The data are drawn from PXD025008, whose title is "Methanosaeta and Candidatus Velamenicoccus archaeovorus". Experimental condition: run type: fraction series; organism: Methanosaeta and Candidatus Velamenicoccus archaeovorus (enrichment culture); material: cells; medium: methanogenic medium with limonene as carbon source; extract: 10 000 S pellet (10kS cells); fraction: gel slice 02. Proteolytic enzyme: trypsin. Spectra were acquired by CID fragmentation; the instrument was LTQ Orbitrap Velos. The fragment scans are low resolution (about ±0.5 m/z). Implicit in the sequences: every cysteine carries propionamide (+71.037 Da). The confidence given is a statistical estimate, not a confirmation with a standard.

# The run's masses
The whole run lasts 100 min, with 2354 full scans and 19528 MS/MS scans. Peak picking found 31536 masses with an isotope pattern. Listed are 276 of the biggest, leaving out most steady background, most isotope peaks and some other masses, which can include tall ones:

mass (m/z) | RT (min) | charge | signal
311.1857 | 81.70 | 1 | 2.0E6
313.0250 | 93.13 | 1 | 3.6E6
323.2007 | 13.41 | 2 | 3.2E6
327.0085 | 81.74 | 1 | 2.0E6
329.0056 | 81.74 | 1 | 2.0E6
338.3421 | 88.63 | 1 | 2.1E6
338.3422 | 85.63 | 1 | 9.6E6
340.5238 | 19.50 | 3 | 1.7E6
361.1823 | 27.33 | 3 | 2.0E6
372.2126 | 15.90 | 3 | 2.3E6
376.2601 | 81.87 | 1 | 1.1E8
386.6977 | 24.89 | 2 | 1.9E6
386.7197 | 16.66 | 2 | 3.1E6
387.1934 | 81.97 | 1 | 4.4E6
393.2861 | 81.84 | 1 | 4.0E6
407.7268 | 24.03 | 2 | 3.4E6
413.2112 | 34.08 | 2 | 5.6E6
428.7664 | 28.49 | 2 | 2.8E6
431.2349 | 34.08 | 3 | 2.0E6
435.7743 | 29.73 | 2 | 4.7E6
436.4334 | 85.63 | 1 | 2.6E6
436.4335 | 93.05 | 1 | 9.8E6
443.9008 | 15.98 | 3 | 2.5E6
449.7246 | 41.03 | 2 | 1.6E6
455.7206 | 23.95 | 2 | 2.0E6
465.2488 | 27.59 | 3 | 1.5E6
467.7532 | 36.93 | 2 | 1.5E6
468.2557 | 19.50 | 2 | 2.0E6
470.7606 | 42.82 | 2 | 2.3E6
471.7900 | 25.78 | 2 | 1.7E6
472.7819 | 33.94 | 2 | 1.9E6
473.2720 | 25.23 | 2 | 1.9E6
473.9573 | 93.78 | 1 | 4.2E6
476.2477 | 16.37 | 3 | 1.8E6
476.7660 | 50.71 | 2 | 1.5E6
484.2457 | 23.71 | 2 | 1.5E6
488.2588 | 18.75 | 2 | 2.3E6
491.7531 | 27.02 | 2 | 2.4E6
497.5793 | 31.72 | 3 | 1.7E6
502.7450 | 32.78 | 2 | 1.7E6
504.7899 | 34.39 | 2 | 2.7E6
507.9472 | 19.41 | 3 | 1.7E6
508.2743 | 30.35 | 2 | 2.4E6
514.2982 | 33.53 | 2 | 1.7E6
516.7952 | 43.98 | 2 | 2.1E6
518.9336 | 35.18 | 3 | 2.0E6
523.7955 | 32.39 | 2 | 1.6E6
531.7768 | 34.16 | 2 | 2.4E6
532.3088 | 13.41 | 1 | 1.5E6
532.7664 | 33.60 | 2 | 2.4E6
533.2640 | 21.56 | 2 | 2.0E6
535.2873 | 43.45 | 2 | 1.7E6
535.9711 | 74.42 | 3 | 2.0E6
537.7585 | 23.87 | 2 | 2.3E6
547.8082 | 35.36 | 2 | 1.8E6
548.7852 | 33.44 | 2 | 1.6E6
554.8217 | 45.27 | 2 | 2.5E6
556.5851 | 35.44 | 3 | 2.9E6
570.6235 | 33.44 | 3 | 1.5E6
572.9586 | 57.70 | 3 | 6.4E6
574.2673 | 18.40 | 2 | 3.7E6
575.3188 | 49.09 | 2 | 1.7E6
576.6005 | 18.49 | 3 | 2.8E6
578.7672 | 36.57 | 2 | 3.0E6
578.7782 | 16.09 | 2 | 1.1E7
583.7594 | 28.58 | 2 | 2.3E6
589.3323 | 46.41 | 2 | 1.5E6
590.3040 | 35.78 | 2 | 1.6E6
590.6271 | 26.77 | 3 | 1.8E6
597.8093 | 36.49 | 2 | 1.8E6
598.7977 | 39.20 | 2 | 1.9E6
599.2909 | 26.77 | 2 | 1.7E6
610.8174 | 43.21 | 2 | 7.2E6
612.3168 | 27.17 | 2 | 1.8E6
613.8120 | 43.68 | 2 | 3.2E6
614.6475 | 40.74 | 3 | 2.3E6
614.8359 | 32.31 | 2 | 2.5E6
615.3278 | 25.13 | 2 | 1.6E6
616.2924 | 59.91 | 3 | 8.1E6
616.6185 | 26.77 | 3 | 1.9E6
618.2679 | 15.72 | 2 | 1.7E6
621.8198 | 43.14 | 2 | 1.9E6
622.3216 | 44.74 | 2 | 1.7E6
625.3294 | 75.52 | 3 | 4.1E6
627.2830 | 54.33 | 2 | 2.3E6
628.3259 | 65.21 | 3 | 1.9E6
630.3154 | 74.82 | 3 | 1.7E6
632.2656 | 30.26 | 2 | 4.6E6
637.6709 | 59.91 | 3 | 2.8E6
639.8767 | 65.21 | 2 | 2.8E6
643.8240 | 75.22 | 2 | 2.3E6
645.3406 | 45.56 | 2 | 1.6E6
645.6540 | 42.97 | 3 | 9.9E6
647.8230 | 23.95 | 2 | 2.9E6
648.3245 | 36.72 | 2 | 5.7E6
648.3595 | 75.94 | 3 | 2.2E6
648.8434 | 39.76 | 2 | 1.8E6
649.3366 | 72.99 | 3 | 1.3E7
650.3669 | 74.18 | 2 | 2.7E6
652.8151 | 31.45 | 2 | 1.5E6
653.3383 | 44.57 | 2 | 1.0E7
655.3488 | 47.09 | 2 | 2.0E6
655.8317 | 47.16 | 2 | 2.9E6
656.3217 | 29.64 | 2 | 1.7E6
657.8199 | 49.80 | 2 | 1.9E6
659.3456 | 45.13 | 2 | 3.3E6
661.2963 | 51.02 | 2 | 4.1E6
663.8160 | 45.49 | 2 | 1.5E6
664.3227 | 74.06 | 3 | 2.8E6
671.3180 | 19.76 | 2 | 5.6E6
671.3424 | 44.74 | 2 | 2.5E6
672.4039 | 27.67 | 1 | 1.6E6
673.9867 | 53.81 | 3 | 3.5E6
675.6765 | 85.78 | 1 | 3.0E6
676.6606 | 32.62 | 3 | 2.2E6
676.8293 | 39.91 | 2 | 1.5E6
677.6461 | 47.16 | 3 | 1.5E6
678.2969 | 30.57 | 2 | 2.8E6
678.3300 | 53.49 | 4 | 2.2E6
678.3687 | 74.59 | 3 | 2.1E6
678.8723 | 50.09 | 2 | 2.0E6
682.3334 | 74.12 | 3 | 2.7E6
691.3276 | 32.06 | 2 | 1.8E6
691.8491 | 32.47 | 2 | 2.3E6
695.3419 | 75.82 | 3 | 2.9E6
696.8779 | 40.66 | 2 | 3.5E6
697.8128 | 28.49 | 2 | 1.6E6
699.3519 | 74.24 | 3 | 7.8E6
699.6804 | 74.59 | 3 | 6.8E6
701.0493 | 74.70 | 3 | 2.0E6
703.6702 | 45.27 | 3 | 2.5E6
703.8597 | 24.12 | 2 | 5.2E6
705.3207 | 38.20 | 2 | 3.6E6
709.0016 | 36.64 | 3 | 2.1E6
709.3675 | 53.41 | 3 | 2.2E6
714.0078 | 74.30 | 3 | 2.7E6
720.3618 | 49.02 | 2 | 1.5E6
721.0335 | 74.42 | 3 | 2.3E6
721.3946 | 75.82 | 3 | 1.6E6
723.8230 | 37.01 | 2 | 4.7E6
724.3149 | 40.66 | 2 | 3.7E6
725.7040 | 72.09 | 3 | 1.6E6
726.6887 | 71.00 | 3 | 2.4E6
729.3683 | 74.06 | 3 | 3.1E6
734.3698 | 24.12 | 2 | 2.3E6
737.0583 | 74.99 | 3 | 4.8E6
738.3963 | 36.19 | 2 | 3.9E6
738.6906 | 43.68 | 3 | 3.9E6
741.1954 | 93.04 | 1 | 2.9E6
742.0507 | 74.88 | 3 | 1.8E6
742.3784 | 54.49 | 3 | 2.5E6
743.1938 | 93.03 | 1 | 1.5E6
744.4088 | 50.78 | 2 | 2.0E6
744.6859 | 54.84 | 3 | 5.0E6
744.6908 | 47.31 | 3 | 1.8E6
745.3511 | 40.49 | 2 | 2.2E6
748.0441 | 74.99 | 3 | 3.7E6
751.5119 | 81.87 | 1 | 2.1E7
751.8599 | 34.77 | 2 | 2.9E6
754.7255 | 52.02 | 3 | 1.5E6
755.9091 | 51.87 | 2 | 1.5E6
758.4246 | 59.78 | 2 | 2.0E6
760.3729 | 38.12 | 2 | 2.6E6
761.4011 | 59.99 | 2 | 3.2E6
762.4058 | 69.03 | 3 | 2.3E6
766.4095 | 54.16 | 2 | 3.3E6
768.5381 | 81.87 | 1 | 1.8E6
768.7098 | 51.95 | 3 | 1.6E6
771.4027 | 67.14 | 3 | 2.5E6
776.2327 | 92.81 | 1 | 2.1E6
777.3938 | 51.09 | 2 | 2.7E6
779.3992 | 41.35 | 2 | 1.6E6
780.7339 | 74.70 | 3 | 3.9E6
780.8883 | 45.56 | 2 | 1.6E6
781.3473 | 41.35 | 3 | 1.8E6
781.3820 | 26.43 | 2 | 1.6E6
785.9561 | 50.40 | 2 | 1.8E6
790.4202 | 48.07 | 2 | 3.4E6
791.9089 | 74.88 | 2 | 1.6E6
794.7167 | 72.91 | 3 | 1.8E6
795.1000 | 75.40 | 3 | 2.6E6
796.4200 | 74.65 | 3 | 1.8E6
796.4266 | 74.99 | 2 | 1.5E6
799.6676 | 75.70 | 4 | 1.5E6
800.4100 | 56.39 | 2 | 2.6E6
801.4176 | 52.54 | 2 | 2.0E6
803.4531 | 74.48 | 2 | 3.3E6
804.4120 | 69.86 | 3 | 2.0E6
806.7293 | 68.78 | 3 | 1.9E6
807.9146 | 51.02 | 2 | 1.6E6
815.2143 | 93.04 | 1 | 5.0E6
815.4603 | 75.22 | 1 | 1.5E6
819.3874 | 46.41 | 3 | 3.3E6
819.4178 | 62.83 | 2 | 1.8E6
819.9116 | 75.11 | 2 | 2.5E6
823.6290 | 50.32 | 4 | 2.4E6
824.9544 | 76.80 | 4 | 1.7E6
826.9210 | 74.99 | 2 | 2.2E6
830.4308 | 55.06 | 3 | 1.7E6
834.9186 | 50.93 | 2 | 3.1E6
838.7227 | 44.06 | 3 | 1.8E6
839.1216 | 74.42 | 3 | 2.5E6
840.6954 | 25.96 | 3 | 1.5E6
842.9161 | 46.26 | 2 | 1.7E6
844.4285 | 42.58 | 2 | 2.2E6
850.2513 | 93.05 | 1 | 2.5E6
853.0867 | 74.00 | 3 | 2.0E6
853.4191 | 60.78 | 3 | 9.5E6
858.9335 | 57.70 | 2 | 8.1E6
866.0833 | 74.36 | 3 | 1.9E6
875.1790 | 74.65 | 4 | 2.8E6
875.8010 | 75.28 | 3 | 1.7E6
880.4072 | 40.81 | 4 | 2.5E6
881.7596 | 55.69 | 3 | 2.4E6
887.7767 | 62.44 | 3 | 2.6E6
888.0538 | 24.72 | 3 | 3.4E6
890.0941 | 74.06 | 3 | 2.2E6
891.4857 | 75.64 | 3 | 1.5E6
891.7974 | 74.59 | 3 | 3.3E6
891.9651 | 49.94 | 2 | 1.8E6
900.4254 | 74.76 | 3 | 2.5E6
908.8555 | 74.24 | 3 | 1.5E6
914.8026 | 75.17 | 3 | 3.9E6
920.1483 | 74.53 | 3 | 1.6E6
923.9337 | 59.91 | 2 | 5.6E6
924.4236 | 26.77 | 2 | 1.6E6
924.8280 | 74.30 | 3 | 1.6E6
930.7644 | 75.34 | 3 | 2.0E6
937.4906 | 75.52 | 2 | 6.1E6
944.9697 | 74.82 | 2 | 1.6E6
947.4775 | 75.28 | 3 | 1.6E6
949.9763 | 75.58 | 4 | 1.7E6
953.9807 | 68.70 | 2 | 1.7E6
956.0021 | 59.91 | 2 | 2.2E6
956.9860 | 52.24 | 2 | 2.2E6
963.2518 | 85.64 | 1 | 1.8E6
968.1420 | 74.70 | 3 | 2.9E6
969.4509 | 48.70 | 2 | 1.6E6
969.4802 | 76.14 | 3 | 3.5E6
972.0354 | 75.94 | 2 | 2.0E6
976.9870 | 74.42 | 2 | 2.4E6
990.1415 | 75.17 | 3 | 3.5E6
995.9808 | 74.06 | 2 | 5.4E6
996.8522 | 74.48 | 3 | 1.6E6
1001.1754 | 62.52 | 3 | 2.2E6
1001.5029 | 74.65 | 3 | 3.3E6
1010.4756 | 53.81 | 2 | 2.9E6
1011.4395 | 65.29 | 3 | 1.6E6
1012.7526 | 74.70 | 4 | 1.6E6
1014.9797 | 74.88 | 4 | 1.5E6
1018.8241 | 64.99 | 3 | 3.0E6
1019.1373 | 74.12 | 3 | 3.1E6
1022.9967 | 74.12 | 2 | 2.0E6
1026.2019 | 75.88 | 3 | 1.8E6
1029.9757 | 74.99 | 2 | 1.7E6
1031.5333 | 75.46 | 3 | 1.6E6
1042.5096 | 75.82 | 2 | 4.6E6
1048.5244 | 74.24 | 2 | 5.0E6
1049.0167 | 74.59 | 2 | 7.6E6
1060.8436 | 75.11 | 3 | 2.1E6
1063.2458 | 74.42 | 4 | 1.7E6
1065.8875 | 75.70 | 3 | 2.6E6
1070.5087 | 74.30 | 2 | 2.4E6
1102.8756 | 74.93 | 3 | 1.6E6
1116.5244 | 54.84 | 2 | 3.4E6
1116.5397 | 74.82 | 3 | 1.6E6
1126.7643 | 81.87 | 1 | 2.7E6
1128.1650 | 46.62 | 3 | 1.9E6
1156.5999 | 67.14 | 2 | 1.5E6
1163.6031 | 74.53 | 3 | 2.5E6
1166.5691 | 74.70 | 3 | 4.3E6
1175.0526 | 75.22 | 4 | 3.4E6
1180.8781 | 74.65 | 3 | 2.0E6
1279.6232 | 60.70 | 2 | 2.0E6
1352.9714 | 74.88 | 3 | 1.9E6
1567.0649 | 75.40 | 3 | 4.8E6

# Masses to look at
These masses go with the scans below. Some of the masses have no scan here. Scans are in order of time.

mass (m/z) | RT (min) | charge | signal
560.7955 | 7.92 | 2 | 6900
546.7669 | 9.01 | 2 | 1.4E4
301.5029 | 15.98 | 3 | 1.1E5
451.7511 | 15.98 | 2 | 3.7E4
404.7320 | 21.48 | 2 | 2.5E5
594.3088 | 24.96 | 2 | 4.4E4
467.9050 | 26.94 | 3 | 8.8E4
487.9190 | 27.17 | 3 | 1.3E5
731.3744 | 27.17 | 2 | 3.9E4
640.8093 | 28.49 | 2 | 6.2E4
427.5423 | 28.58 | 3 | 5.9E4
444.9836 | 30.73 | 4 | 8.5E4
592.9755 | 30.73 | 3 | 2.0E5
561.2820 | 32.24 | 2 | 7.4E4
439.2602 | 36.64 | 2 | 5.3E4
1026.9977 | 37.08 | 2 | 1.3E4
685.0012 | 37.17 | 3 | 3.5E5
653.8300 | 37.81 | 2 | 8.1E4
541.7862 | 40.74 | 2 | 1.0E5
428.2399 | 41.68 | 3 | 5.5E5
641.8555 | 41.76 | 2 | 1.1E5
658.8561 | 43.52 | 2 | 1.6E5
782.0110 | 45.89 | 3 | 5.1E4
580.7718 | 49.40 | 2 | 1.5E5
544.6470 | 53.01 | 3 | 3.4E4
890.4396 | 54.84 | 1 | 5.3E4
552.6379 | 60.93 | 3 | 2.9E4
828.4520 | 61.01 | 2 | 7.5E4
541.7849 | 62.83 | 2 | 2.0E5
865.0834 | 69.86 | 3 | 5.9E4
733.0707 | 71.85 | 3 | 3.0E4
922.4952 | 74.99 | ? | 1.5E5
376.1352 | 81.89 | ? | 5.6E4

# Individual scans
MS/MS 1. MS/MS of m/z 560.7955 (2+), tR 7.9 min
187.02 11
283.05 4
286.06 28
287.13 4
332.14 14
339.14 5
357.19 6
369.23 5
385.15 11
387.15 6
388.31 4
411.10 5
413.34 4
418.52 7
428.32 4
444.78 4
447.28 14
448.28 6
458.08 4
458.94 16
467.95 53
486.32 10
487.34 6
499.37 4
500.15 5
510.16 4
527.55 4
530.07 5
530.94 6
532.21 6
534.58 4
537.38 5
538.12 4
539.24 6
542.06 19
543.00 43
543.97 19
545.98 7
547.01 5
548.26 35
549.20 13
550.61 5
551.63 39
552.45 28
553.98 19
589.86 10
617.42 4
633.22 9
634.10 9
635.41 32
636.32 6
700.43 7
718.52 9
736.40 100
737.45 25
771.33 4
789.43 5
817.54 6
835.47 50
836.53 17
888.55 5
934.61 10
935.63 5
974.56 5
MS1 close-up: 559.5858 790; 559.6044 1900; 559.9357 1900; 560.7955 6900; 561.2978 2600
Peak identities: 332.14 (y3 +GKK) | 447.28 (y4 +N[Deamidated]) | 548.26 (y5 +T) | 635.41 (y6 +S) | 736.40 (y7 +T) | 835.47 (y8 +V) | 934.61 (y9 +V) | 467.95 (y9++) | 187.02 (b2 +GE) | 286.06 (b3 +V) | 385.15 (b4 +V) | 486.32 (b5 +T) | 789.43 (b8 +STN[Deamidated]) | 974.56 (b10 +GK) | 617.42 (y6-H2O) | 718.52 (y7-H2O) | 817.54 (y8-H2O) | 458.94 (y9-H2O++) | 771.33 (b8-H2O) | 357.19 (a4) | 551.63 (precursor-H2O++) | 549.20 (y5 isotope) | 636.32 (y6 isotope) | 737.45 (y7 isotope) | 836.53 (y8 isotope) | 935.63 (y9 isotope)
Suggested sequence: GEVVTSTN[Deamidated]GKK
ID confidence: confident
Not ruled out: none

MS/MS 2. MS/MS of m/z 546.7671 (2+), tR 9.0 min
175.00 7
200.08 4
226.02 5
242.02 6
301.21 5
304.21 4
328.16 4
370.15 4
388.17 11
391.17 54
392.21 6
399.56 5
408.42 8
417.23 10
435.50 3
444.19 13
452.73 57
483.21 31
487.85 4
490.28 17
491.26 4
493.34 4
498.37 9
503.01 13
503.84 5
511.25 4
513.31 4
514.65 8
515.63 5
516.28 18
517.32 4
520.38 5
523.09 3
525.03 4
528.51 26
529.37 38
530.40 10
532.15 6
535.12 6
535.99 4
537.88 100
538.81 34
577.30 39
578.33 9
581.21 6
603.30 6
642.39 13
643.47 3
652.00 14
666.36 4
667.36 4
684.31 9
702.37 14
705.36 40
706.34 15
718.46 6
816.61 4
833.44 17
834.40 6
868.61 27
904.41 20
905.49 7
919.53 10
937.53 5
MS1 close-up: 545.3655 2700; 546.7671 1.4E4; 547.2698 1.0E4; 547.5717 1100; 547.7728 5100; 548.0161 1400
Peak identities: 175.00 (y1 +R) | 304.21 (y2 +E) | 391.17 (y3 +S) | 490.28 (y4 +V) | 577.30 (y5 +S) | 705.36 (y6 +Q) | 833.44 (y7 +Q) | 417.23 (y7++) | 904.41 (y8 +A) | 452.73 (y8++) | 388.17 (b4) | 516.28 (b5 +Q) | 603.30 (b6 +S) | 702.37 (b7 +V) | 408.42 (y7-H2O++) | 242.02 (b3-H2O) | 370.15 (b4-H2O) | 684.31 (b7-H2O) | 537.88 (precursor-H2O++) | 392.21 (y3 isotope) | 491.26 (y4 isotope) | 517.32 (b5 isotope) | 578.33 (y5 isotope) | 706.34 (y6 isotope) | 834.40 (y7 isotope) | 905.49 (y8 isotope)
Suggested sequence: STAQQSVSER
ID confidence: confident
Not ruled out: none

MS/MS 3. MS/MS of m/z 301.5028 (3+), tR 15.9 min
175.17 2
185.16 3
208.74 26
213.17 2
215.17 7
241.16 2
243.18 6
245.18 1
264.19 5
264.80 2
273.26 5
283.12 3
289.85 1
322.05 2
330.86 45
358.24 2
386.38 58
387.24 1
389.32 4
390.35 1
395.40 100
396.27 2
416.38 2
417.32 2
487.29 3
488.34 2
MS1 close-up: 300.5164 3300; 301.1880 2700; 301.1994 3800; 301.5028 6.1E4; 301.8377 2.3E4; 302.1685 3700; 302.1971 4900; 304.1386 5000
Peak identities: 208.74 (y3++ +LKR) | 273.26 (y4++ +E) | 330.86 (y5++ +D) | 395.40 (y6++ +E) | 243.18 (b2 +LE) | 358.24 (b3 +D) | 487.29 (b4 +E) | 386.38 (y6-H2O++) | 215.17 (a2)
Suggested sequence: LEDELKR
ID confidence: confident
Not ruled out: none

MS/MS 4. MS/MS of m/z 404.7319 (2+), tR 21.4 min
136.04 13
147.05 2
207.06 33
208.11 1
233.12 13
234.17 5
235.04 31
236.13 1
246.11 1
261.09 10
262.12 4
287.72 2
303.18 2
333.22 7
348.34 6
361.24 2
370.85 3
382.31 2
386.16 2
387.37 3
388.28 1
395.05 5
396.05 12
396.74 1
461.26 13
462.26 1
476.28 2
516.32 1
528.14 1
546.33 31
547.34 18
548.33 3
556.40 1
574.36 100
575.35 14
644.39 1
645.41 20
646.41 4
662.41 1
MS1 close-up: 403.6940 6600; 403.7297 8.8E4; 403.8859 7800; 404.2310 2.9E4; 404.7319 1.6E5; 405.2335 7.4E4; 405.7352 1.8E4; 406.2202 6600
Peak identities: 147.05 (y1 +K) | 333.22 (y3 +SV) | 461.26 (y4 +Q) | 574.36 (y5 +L) | 645.41 (y6 +A) | 235.04 (b2 +YA) | 348.34 (b3 +L) | 476.28 (b4 +Q) | 546.33 (b5-NH3) | 207.06 (a2) | 396.05 (precursor-H2O++) | 462.26 (y4 isotope) | 575.35 (y5 isotope) | 646.41 (y6 isotope)
Suggested sequence: YALQSVK
ID confidence: confident
Not ruled out: none

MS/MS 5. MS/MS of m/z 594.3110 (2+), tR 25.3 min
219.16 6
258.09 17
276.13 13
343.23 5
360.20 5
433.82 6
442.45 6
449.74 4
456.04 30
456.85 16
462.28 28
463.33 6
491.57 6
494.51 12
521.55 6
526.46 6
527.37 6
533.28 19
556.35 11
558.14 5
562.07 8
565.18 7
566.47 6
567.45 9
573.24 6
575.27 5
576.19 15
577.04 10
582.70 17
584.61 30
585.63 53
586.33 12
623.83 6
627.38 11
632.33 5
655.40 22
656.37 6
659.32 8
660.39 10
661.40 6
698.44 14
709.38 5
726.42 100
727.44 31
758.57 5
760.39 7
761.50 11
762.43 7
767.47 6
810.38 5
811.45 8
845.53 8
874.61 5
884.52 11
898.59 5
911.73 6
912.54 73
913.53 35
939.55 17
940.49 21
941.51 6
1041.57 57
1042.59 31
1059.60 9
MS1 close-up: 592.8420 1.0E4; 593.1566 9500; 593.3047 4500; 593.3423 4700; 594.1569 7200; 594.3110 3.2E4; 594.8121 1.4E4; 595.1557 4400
Peak identities: 276.13 (y2 +EK) | 462.28 (y3 +W) | 533.28 (y4 +A) | 632.33 (y5 +V) | 845.53 (y7 +VN) | 343.23 (b3 +RGE) | 556.35 (b5 +VN) | 655.40 (b6 +V) | 726.42 (b7 +A) | 912.54 (b8 +W) | 1041.57 (b9 +E) | 258.09 (y2-H2O) | 709.38 (b7-NH3) | 627.38 (a6) | 698.44 (a7) | 884.52 (a8) | 585.63 (precursor-H2O++) | 463.33 (y3 isotope) | 656.37 (b6 isotope) | 727.44 (b7 isotope) | 913.53 (b8 isotope) | 1042.59 (b9 isotope)
Suggested sequence: RGEVNVAWEK
ID confidence: confident
Not ruled out: none

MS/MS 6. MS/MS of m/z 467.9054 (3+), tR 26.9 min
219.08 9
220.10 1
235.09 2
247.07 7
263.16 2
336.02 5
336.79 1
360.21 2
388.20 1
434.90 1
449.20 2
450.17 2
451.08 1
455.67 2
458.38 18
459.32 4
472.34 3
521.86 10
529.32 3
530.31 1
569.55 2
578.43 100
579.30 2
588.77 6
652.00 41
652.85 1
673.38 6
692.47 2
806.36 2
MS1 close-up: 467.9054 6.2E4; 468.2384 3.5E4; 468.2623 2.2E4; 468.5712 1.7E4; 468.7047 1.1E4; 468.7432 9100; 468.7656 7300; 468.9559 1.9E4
Peak identities: 806.36 (y7) | 472.34 (y8++ +H) | 521.86 (y9++ +V) | 652.00 (y11++ +FL) | 247.07 (b2 +VF) | 449.20 (b8++) | 219.08 (a2)
Suggested sequence: VFLVHGDEEQTK
ID confidence: confident
Not ruled out: none

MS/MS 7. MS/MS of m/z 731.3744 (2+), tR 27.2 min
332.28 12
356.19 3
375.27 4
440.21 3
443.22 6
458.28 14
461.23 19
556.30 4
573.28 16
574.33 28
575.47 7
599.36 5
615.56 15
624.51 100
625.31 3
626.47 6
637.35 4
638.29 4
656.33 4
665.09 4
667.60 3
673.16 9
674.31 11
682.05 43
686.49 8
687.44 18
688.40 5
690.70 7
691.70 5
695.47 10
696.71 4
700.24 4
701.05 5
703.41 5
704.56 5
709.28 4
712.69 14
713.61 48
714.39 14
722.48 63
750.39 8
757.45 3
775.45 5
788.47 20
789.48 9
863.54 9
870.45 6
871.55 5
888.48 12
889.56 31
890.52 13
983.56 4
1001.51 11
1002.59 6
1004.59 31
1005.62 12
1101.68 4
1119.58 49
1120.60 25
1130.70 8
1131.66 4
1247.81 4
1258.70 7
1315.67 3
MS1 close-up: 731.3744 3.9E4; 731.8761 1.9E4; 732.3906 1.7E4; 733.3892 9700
Peak identities: 332.28 (y4) | 461.23 (y5 +E) | 574.33 (y6 +I) | 687.44 (y7 +I) | 788.47 (y8 +T) | 889.56 (y9 +T) | 1004.59 (y10 +D) | 1119.58 (y11 +D) | 1247.81 (y12 +K) | 624.51 (y12++) | 682.05 (y13++ +D) | 458.28 (b4) | 573.28 (b5 +D) | 674.31 (b6 +T) | 775.45 (b7 +T) | 888.48 (b8 +I) | 1001.51 (b9 +I) | 1130.70 (b10 +E) | 1258.70 (b12 +GA) | 1315.67 (b13 +G) | 443.22 (y5-H2O) | 1101.68 (y11-H2O) | 615.56 (y12-H2O++) | 440.21 (b4-H2O) | 656.33 (b6-H2O) | 757.45 (b7-H2O) | 870.45 (b8-H2O) | 983.56 (b9-H2O) | 722.48 (precursor-H2O++) | 575.47 (y6 isotope) | 688.40 (y7 isotope) | 789.48 (y8 isotope) | 890.52 (y9 isotope) | 1002.59 (b9 isotope) | 1005.62 (y10 isotope) | 1120.60 (y11 isotope) | 1131.66 (b10 isotope)
Suggested sequence: VDKDDTTIIEGAGK
ID confidence: confident
Not ruled out: none

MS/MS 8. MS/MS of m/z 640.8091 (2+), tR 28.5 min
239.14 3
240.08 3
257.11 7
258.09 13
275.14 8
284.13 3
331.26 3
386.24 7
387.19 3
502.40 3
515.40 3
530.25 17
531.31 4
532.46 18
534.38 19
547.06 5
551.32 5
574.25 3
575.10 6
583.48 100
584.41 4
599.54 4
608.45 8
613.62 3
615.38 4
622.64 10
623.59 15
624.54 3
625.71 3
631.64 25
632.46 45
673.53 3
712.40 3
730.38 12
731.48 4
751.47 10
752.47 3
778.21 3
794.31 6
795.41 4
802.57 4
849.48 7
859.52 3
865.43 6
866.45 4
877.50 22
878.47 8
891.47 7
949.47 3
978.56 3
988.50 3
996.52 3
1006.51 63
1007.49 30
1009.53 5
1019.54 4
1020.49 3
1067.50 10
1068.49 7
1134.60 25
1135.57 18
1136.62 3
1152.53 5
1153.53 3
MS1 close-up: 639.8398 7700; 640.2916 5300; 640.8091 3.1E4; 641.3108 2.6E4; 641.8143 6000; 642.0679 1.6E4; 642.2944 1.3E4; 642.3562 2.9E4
Peak identities: 275.14 (y2 +QK) | 551.32 (y4 +FE) | 751.47 (y6 +LS) | 1009.53 (y8 +EE) | 583.48 (y9++ +R) | 530.25 (b4) | 730.38 (b6 +LS) | 877.50 (b7 +F) | 1006.51 (b8 +E) | 1134.60 (b9 +Q) | 386.24 (y3-H2O) | 534.38 (y4-NH3) | 712.40 (b6-H2O) | 859.52 (b7-H2O) | 988.50 (b8-H2O) | 615.38 (a5) | 849.48 (a7) | 631.64 (precursor-H2O++) | 531.31 (b4 isotope) | 731.48 (b6 isotope) | 752.47 (y6 isotope) | 878.47 (b7 isotope) | 1007.49 (b8 isotope) | 1135.57 (b9 isotope)
Suggested sequence: DREELSFEQK
ID confidence: confident
Not ruled out: none

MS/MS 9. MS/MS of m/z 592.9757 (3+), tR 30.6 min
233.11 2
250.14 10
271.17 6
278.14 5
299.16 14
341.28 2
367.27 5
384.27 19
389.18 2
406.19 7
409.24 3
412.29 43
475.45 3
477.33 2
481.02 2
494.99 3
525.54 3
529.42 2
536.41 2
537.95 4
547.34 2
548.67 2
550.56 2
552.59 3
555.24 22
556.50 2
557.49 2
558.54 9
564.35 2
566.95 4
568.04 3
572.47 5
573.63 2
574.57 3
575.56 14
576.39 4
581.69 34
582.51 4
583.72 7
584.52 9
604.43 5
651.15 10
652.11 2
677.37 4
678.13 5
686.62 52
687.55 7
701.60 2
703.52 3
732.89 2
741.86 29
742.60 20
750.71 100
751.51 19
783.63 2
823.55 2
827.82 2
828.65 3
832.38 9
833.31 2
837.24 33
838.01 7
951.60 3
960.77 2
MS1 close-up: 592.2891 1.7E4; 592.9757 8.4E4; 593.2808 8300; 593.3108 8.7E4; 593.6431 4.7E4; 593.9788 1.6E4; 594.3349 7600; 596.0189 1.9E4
Peak identities: 475.45 (y4) | 604.43 (y5 +E) | 703.52 (y6 +V) | 960.77 (y8 +KE) | 651.15 (y11++ +DPQ) | 686.62 (y12++ +A) | 750.71 (y13++ +Q) | 555.24 (y14+++ +Y) | 278.14 (b2 +NY) | 406.19 (b3 +Q) | 409.24 (b7++) | 537.95 (b9++ +KE) | 584.52 (y10-H2O++) | 389.18 (b3-NH3) | 250.14 (a2) | 741.86 (y13-H2O++ or y13-NH3++) | 832.38 (y7 or y14++)
Suggested sequence: NYQADPQKEVESLKK
ID confidence: confident
Not ruled out: none

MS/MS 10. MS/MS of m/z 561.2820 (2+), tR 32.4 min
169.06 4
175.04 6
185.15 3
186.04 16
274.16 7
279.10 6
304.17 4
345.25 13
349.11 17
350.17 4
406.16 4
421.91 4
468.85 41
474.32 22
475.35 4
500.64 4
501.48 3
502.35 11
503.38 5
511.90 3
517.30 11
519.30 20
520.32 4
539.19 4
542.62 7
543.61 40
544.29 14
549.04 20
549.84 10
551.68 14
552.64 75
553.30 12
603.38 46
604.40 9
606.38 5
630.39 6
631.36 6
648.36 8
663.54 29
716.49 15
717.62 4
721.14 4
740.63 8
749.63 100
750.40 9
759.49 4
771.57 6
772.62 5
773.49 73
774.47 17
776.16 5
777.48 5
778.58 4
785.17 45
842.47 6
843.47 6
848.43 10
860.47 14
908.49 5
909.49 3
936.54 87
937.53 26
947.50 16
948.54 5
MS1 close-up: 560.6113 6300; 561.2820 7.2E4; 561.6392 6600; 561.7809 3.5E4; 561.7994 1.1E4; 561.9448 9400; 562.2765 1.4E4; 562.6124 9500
Peak identities: 175.04 (y1 +R) | 274.16 (y2 +V) | 345.25 (y3 +A) | 474.32 (y4 +E) | 603.38 (y5 +E) | 716.49 (y6 +L) | 773.49 (y7 +G) | 936.54 (y8 +Y) | 468.85 (y8++) | 186.04 (b2 +GQ) | 349.11 (b3 +Y) | 406.16 (b4 +G) | 519.30 (b5 +L) | 648.36 (b6 +E) | 777.48 (b7 +E) | 848.43 (b8 +A) | 947.50 (b9 +V) | 169.06 (b2-NH3) | 502.35 (b5-NH3) | 630.39 (b6-H2O) | 759.49 (b7-H2O) | 552.64 (precursor-H2O++) | 350.17 (b3 isotope) | 475.35 (y4 isotope) | 520.32 (b5 isotope) | 604.40 (y5 isotope) | 717.62 (y6 isotope) | 774.47 (y7 isotope) | 937.53 (y8 isotope) | 948.54 (b9 isotope)
Suggested sequence: GQYGLEEAVR
ID confidence: confident
Not ruled out: none

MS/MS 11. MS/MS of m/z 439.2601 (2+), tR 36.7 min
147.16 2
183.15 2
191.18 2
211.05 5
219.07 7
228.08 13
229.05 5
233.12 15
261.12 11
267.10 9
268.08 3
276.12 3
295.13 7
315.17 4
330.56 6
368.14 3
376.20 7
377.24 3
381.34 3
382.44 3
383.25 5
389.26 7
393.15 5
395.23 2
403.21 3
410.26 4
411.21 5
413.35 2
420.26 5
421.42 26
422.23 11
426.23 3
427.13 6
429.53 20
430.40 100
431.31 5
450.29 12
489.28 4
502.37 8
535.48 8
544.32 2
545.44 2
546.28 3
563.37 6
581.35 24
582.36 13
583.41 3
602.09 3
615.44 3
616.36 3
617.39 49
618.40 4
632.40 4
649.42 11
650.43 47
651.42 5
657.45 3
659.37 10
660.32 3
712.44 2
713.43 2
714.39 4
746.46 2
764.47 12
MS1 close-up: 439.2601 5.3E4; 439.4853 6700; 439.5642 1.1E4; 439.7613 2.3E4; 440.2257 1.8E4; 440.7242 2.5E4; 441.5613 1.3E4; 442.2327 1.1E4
Peak identities: 147.16 (y1 +K) | 450.29 (y4 +GFV) | 563.37 (y5 +L) | 650.43 (y6 +S) | 764.47 (y7 +N) | 228.08 (b2 +LN) | 315.17 (b3 +S) | 376.20 (y3-NH3) | 746.46 (y7-H2O) | 211.05 (b2-NH3) | 410.26 (b4-H2O) | 411.21 (b4-NH3) | 713.43 (b7-H2O) | 714.39 (b7-NH3) | 430.40 (precursor-H2O++) | 651.42 (y6 isotope)
Suggested sequence: LNSLGFVK
ID confidence: confident
Not ruled out: none

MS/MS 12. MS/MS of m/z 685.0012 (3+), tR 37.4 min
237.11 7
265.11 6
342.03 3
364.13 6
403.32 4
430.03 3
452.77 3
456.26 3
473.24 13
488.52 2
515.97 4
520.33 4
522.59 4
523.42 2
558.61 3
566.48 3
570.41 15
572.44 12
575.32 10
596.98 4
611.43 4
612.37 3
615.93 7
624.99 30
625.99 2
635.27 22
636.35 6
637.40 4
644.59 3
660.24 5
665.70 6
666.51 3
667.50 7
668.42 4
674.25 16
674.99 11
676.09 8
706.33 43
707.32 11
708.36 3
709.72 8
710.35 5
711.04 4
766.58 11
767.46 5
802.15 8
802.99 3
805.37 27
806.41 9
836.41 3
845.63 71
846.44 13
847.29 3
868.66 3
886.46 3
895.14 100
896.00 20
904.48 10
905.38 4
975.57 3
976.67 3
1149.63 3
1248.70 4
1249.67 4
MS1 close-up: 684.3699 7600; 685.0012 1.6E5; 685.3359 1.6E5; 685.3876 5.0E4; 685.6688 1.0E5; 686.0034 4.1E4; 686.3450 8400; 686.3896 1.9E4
Peak identities: 520.33 (y6) | 635.27 (y7 +D) | 706.33 (y8 +A) | 805.37 (y9 +V) | 403.32 (y9++) | 904.48 (y10 +V) | 452.77 (y10++) | 473.24 (y14+++) | 766.58 (y15++ +D) | 802.15 (y16++ +A) | 845.63 (y17++ +S) | 895.14 (y18++ +V) | 265.11 (b2 +TY) | 364.13 (b3 +V) | 975.57 (b9) | 1149.63 (b10 +C) | 575.32 (b10++) | 1248.70 (b11 +V) | 624.99 (b11++) | 674.25 (b12++ +V) | 868.66 (b16++) | 237.11 (a2) | 636.35 (y7 isotope) | 707.32 (y8 isotope) | 806.41 (y9 isotope) | 905.38 (y10 isotope) | 1249.67 (b11 isotope)
Suggested sequence: TYVSADKPICVVADDSGGGK
ID confidence: confident
Not ruled out: none

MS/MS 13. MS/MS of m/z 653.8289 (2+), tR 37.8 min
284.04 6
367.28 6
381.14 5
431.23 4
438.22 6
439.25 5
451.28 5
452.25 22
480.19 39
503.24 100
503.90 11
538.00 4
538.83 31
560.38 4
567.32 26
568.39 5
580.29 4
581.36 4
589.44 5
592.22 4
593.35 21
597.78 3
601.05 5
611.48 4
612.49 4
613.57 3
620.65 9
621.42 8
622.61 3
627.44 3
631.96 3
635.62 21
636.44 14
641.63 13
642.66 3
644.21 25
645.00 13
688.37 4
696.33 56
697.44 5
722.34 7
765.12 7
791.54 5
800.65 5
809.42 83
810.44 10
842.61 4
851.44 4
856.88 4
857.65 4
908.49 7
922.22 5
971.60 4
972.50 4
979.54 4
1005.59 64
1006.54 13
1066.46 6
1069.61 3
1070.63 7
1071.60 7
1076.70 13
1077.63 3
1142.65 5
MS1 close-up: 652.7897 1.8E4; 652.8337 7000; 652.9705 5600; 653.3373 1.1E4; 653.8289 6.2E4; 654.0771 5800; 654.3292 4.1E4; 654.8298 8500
Peak identities: 367.28 (y3 +GYK) | 438.22 (y4 +A) | 567.32 (y5 +E) | 696.33 (y6 +E) | 809.42 (y7 +L) | 908.49 (y8 +V) | 1005.59 (y9 +P) | 503.24 (y9++) | 1076.70 (y10 +A) | 538.83 (y10++) | 611.48 (b6) | 381.14 (b4-H2O) | 480.19 (b5-H2O) | 593.35 (b6-H2O) | 722.34 (b7-H2O) | 851.44 (b8-H2O) | 979.54 (b10-H2O) | 1142.65 (b11-H2O) | 568.39 (y5 isotope) | 697.44 (y6 isotope) | 810.44 (y7 isotope) | 1006.54 (y9 isotope) | 1077.63 (y10 isotope)
Suggested sequence: ETAPVLEEAGYK
ID confidence: confident
Not ruled out: none

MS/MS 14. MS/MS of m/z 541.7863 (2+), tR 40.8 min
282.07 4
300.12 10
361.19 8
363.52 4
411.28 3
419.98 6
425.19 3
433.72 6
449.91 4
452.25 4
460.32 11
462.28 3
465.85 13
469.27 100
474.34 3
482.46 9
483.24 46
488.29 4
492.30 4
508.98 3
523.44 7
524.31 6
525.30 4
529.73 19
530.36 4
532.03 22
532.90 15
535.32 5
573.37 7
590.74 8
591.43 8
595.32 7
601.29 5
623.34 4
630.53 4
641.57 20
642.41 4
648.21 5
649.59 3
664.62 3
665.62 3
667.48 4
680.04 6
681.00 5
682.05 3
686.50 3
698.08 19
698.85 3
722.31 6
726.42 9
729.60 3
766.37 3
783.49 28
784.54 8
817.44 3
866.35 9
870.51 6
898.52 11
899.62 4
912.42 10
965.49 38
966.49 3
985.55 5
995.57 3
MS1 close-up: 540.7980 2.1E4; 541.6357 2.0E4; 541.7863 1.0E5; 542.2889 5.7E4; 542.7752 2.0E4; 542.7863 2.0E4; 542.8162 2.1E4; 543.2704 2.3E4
Peak identities: 411.28 (y4) | 595.32 (y6 +LA) | 726.42 (y7 +M) | 912.42 (y9 +DA) | 488.29 (b5) | 601.29 (b6 +L) | 866.35 (b9 +AHG) | 965.49 (b10 +V) | 483.24 (b10++ or y10-H2O++) | 966.49 (b10 isotope)
Suggested sequence: VADAMLAHGVV
ID confidence: confident
Not ruled out: none

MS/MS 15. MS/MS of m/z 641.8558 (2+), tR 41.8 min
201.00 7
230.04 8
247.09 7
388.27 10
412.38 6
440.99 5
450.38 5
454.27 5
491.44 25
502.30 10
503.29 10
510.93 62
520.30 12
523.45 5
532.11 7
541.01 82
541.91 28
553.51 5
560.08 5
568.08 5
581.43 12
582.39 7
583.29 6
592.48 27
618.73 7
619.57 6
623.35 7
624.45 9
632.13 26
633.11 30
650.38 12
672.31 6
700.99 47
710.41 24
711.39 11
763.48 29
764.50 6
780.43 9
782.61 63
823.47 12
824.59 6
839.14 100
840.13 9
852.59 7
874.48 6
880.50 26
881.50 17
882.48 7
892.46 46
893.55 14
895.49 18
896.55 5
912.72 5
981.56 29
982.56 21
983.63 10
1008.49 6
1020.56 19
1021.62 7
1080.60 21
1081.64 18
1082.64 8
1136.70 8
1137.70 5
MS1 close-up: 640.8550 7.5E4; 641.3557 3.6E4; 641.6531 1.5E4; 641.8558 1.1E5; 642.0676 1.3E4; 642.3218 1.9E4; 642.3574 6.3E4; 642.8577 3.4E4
Peak identities: 388.27 (y3 +IQK) | 650.38 (y5 +FD) | 763.48 (y6 +L) | 892.46 (y7 +E) | 1020.56 (y8 +K) | 510.93 (y8++) | 592.48 (y9++ +Y) | 520.30 (b4) | 780.43 (b6 +LF) | 895.49 (b7 +D) | 1008.49 (b8 +I) | 1136.70 (b9 +Q) | 874.48 (y7-H2O) | 502.30 (b4-H2O) | 503.29 (y4 or b4-NH3) | 633.11 (precursor-H2O++) | 764.50 (y6 isotope) | 893.55 (y7 isotope) | 896.55 (b7 isotope) | 1021.62 (y8 isotope) | 1137.70 (b9 isotope)
Suggested sequence: VYKELFDIQK
ID confidence: confident
Not ruled out: none

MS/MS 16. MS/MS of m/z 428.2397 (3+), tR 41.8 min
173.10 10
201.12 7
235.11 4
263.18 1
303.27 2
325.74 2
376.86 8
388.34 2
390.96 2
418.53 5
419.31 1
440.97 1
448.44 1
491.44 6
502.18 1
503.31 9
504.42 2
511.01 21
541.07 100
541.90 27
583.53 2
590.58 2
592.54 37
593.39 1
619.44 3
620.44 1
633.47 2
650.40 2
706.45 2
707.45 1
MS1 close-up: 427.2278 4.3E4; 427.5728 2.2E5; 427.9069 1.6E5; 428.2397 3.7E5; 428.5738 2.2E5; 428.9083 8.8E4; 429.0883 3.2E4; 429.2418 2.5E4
The same neutral mass as scan 15, at another charge and at about the same time. Shared peaks include that scan's y3, y5, y8++ and y9++.
Peak identities: 388.34 (y3 +IQK) | 503.31 (y4 +D) | 650.40 (y5 +F) | 325.74 (y5++) | 511.01 (y8++ +KEL) | 592.54 (y9++ +Y) | 263.18 (b2 +VY) | 633.47 (b5 +KEL) | 390.96 (b6++ +F) | 235.11 (a2) | 504.42 (y4 isotope)
Suggested sequence: VYKELFDIQK
ID confidence: confident
Not ruled out: none

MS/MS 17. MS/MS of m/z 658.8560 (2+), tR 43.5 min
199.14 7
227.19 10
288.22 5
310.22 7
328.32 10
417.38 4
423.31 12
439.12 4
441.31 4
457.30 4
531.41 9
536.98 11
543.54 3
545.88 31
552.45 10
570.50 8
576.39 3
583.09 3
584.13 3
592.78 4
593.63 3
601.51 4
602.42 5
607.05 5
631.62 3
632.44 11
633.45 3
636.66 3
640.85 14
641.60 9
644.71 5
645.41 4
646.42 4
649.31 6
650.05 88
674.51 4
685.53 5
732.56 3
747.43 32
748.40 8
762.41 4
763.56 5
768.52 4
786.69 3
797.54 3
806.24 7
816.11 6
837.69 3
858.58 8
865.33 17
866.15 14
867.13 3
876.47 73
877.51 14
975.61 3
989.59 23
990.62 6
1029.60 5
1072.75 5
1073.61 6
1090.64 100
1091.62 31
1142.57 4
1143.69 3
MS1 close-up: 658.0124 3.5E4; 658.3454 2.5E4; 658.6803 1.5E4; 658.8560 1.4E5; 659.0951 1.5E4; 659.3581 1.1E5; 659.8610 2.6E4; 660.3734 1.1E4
Peak identities: 288.22 (y2 +LR) | 417.38 (y3 +E) | 531.41 (y4 +N) | 632.44 (y5 +T) | 747.43 (y6 +D) | 876.47 (y7 +E) | 989.59 (y8 +I) | 1090.64 (y9 +T) | 545.88 (y9++) | 602.42 (y10++ +I) | 227.19 (b2 +II) | 328.32 (b3 +T) | 441.31 (b4 +I) | 570.50 (b5 +E) | 685.53 (b6 +D) | 1029.60 (b9 +TNE) | 1142.57 (b10 +L) | 858.58 (y7-H2O) | 1073.61 (y9-NH3) | 536.98 (y9-H2O++) | 310.22 (b3-H2O) | 423.31 (b4-H2O) | 552.45 (b5-H2O) | 768.52 (b7-H2O) | 650.05 (precursor-H2O++) | 633.45 (y5 isotope) | 748.40 (y6 isotope) | 877.51 (y7 isotope) | 990.62 (y8 isotope) | 1091.62 (y9 isotope) | 1143.69 (b10 isotope)
Suggested sequence: IITIEDTNELR
ID confidence: confident
Not ruled out: none

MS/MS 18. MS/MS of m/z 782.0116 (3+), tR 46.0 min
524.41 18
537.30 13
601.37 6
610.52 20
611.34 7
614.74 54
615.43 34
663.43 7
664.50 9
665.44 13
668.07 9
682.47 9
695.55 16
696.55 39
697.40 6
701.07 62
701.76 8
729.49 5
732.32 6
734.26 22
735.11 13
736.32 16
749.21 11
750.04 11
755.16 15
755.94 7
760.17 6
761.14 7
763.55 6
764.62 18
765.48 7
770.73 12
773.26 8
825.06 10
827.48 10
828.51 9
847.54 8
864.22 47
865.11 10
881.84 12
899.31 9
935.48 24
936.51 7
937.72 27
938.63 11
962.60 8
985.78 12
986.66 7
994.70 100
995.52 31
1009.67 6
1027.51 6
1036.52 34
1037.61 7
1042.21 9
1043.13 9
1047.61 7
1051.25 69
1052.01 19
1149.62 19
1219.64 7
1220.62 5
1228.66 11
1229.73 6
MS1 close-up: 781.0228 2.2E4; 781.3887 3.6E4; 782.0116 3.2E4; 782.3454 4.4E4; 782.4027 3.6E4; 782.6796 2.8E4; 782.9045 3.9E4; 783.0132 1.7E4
Peak identities: 664.50 (y6) | 827.48 (y7 +Y) | 1047.61 (y9 +GY) | 524.41 (y9++) | 1219.64 (y11 +GN[Deamidated]) | 610.52 (y11++) | 668.07 (y12++ +D) | 749.21 (y13++ +Y) | 864.22 (y15++ +ND) | 937.72 (y16++ +M[Oxidation]) | 994.70 (y17++ +N) | 663.43 (y17+++) | 1051.25 (y18++ +L) | 701.07 (y18+++) | 734.26 (y19+++ +V) | 732.32 (b7) | 847.54 (b8 +D) | 962.60 (b17-H2O++) | 1220.62 (y11 isotope)
Suggested sequence: SGVLNM[Oxidation]NDYDGN[Deamidated]GYYFNAGKK
ID confidence: fairly confident
Not ruled out: none

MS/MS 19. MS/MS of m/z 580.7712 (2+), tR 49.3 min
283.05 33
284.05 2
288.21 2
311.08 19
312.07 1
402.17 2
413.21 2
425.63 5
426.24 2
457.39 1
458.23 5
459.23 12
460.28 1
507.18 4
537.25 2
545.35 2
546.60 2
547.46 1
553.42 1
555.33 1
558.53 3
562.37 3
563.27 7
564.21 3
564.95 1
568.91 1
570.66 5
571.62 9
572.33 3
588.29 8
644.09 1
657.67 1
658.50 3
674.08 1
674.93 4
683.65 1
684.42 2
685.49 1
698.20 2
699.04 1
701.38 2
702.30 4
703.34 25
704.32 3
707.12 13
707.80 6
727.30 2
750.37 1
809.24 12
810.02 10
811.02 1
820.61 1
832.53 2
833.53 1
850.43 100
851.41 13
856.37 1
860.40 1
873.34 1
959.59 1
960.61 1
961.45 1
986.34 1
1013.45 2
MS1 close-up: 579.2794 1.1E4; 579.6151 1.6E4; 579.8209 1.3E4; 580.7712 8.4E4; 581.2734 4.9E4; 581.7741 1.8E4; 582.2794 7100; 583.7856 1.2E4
Peak identities: 288.21 (y2 +LR) | 459.23 (y4 +GN) | 588.29 (y5 +E) | 703.34 (y6 +D) | 850.43 (y7 +F) | 425.63 (y7++) | 1013.45 (y8 +Y) | 507.18 (y8++) | 311.08 (b2 +FY) | 458.23 (b3 +F) | 702.30 (b5 +DE) | 832.53 (y7-H2O) | 283.05 (a2) | 571.62 (precursor-H2O++) | 460.28 (y4 isotope) | 704.32 (y6 isotope) | 833.53 (y7-H2O isotope) | 851.41 (y7 isotope)
Suggested sequence: FYFDEGNLR
ID confidence: confident
Not ruled out: none

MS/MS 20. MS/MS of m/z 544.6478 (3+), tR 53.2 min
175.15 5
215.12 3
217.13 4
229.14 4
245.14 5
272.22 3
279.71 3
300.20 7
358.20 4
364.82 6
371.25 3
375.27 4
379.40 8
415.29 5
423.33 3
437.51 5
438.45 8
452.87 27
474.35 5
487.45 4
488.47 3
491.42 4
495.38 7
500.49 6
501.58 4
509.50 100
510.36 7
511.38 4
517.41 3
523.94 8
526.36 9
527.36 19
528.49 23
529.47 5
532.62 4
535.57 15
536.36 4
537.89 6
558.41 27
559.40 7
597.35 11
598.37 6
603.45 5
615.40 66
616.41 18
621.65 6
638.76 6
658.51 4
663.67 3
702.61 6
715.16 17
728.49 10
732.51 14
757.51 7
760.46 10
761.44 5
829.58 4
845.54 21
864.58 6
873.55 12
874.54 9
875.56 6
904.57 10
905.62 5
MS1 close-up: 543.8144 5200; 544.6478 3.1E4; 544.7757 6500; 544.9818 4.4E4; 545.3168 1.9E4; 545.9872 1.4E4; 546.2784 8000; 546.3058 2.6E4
Peak identities: 558.41 (y6) | 615.40 (y7 +G) | 728.49 (y8 +L) | 364.82 (y8++) | 438.45 (y9++ +F) | 658.51 (b6) | 757.51 (b7 +V) | 904.57 (b8 +F) | 452.87 (b8++) | 509.50 (b9++ +L) | 537.89 (b10++ +G) | 715.16 (b14++) | 597.35 (y7-H2O) | 559.40 (y6 isotope) | 616.41 (y7 isotope) | 905.62 (b8 isotope)
Suggested sequence: RPIGSFVFLGPTGVGK
ID confidence: fairly confident
Not ruled out: none

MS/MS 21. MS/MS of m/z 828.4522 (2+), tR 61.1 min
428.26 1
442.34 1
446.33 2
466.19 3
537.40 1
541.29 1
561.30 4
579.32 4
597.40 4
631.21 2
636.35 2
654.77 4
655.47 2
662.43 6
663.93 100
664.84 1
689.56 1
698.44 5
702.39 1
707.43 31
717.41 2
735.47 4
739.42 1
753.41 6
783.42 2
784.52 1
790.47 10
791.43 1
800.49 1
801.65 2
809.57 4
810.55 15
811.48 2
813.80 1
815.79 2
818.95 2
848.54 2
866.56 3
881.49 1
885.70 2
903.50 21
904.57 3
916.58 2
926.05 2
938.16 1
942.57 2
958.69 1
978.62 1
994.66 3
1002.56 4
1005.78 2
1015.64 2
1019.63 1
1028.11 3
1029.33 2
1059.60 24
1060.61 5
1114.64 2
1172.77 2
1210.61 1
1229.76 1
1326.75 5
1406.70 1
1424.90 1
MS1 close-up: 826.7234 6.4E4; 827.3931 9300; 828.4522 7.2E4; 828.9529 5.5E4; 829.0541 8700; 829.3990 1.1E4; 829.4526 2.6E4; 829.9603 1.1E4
Peak identities: 561.30 (y5) | 662.43 (y6 +T) | 790.47 (y7 +Q) | 903.50 (y8 +I) | 1002.56 (y9 +V) | 1059.60 (y10 +G) | 1172.77 (y11 +L) | 1326.75 (y13 +PG) | 663.93 (y13++) | 707.43 (y14++ +S) | 597.40 (b6) | 753.41 (b8 +GV) | 866.56 (b9 +I) | 994.66 (b10 +Q) | 698.44 (y14-H2O++) | 466.19 (b5-H2O) | 579.32 (b6-H2O) | 636.35 (b7-H2O) | 735.47 (b8-H2O) | 791.43 (y7 isotope) | 904.57 (y8 isotope) | 1060.61 (y10 isotope)
Suggested sequence: ELSPGLGVIQTDLTGR
ID confidence: confident
Not ruled out: none

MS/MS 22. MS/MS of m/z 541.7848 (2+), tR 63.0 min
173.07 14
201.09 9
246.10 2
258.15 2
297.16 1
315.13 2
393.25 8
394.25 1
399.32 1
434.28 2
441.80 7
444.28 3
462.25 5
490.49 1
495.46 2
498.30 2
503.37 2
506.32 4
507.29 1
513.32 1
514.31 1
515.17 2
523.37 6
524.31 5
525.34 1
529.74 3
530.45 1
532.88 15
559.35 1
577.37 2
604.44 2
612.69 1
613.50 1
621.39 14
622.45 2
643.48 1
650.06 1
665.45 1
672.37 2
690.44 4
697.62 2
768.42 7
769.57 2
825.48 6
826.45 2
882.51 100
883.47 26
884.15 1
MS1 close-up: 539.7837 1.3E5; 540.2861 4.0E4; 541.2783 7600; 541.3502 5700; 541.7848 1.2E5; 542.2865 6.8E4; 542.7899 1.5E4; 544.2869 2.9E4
Peak identities: 393.25 (y3 +FAR) | 506.32 (y4 +I) | 621.39 (y5 +D) | 768.42 (y6 +F) | 825.48 (y7 +G) | 882.51 (y8 +G) | 441.80 (y8++) | 498.30 (y9++ +I) | 201.09 (b2 +SI) | 315.13 (b4 +GG) | 462.25 (b5 +F) | 577.37 (b6 +D) | 690.44 (b7 +I) | 444.28 (b5-H2O) | 672.37 (b7-H2O) | 173.07 (a2) | 532.88 (precursor-H2O++) | 394.25 (y3 isotope) | 507.29 (y4 isotope) | 622.45 (y5 isotope) | 769.57 (y6 isotope) | 826.45 (y7 isotope) | 883.47 (y8 isotope)
Suggested sequence: SIGGFDIFAR
ID confidence: confident
Not ruled out: none

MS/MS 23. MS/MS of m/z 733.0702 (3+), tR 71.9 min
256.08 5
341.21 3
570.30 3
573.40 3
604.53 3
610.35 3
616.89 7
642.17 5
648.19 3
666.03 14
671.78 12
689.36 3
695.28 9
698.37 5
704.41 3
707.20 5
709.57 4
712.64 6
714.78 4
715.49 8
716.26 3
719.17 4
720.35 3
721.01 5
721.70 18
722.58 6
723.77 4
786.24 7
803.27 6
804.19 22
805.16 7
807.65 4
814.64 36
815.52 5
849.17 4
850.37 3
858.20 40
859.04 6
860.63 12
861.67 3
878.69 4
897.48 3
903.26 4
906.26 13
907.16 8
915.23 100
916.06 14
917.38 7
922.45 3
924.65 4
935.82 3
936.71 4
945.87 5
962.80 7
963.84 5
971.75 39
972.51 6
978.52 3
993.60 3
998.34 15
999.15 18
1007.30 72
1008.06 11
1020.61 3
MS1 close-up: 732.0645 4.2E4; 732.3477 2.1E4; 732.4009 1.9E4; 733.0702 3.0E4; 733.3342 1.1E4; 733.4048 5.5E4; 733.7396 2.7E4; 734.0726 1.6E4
Peak identities: 814.64 (y15++) | 858.20 (y16++ +S) | 915.23 (y17++ +N) | 971.75 (y18++ +L) | 1007.30 (y19++ +A) | 671.78 (y19+++) | 256.08 (b3 +ALA) | 570.30 (b6 +LNS) | 906.26 (y17-H2O++) | 666.03 (y19-H2O+++ or y19-NH3+++) | 998.34 (y19-H2O++ or y19-NH3++)
Suggested sequence: ALALNSGTDALQLALQHYGLK
ID confidence: fairly confident
Not ruled out: none

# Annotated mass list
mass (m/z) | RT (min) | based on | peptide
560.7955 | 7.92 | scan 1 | GEVVTSTN[Deamidated]GKK
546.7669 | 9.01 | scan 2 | STAQQSVSER
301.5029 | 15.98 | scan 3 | LEDELKR
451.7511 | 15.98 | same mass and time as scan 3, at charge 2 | LEDELKR
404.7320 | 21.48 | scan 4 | YALQSVK
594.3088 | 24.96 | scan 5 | RGEVNVAWEK
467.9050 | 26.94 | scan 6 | VFLVHGDEEQTK
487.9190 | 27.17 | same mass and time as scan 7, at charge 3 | VDKDDTTIIEGAGK
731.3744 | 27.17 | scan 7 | VDKDDTTIIEGAGK
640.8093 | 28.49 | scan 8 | DREELSFEQK
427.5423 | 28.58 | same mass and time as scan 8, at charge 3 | DREELSFEQK
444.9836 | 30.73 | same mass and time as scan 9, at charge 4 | NYQADPQKEVESLKK
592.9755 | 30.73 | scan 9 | NYQADPQKEVESLKK
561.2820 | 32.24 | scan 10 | GQYGLEEAVR
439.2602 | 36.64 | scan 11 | LNSLGFVK
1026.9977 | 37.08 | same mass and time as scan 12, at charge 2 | TYVSADKPICVVADDSGGGK
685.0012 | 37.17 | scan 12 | TYVSADKPICVVADDSGGGK
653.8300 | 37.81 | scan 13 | ETAPVLEEAGYK
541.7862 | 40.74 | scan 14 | VADAMLAHGVV
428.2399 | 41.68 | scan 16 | VYKELFDIQK
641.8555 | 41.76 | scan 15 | VYKELFDIQK
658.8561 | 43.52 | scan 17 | IITIEDTNELR
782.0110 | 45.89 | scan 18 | SGVLNM[Oxidation]NDYDGN[Deamidated]GYYFNAGKK
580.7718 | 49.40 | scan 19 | FYFDEGNLR
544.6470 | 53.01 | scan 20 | RPIGSFVFLGPTGVGK
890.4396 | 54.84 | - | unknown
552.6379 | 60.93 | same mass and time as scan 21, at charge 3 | ELSPGLGVIQTDLTGR
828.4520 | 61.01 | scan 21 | ELSPGLGVIQTDLTGR
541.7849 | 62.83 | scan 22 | SIGGFDIFAR
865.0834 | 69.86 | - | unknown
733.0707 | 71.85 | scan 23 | ALALNSGTDALQLALQHYGLK
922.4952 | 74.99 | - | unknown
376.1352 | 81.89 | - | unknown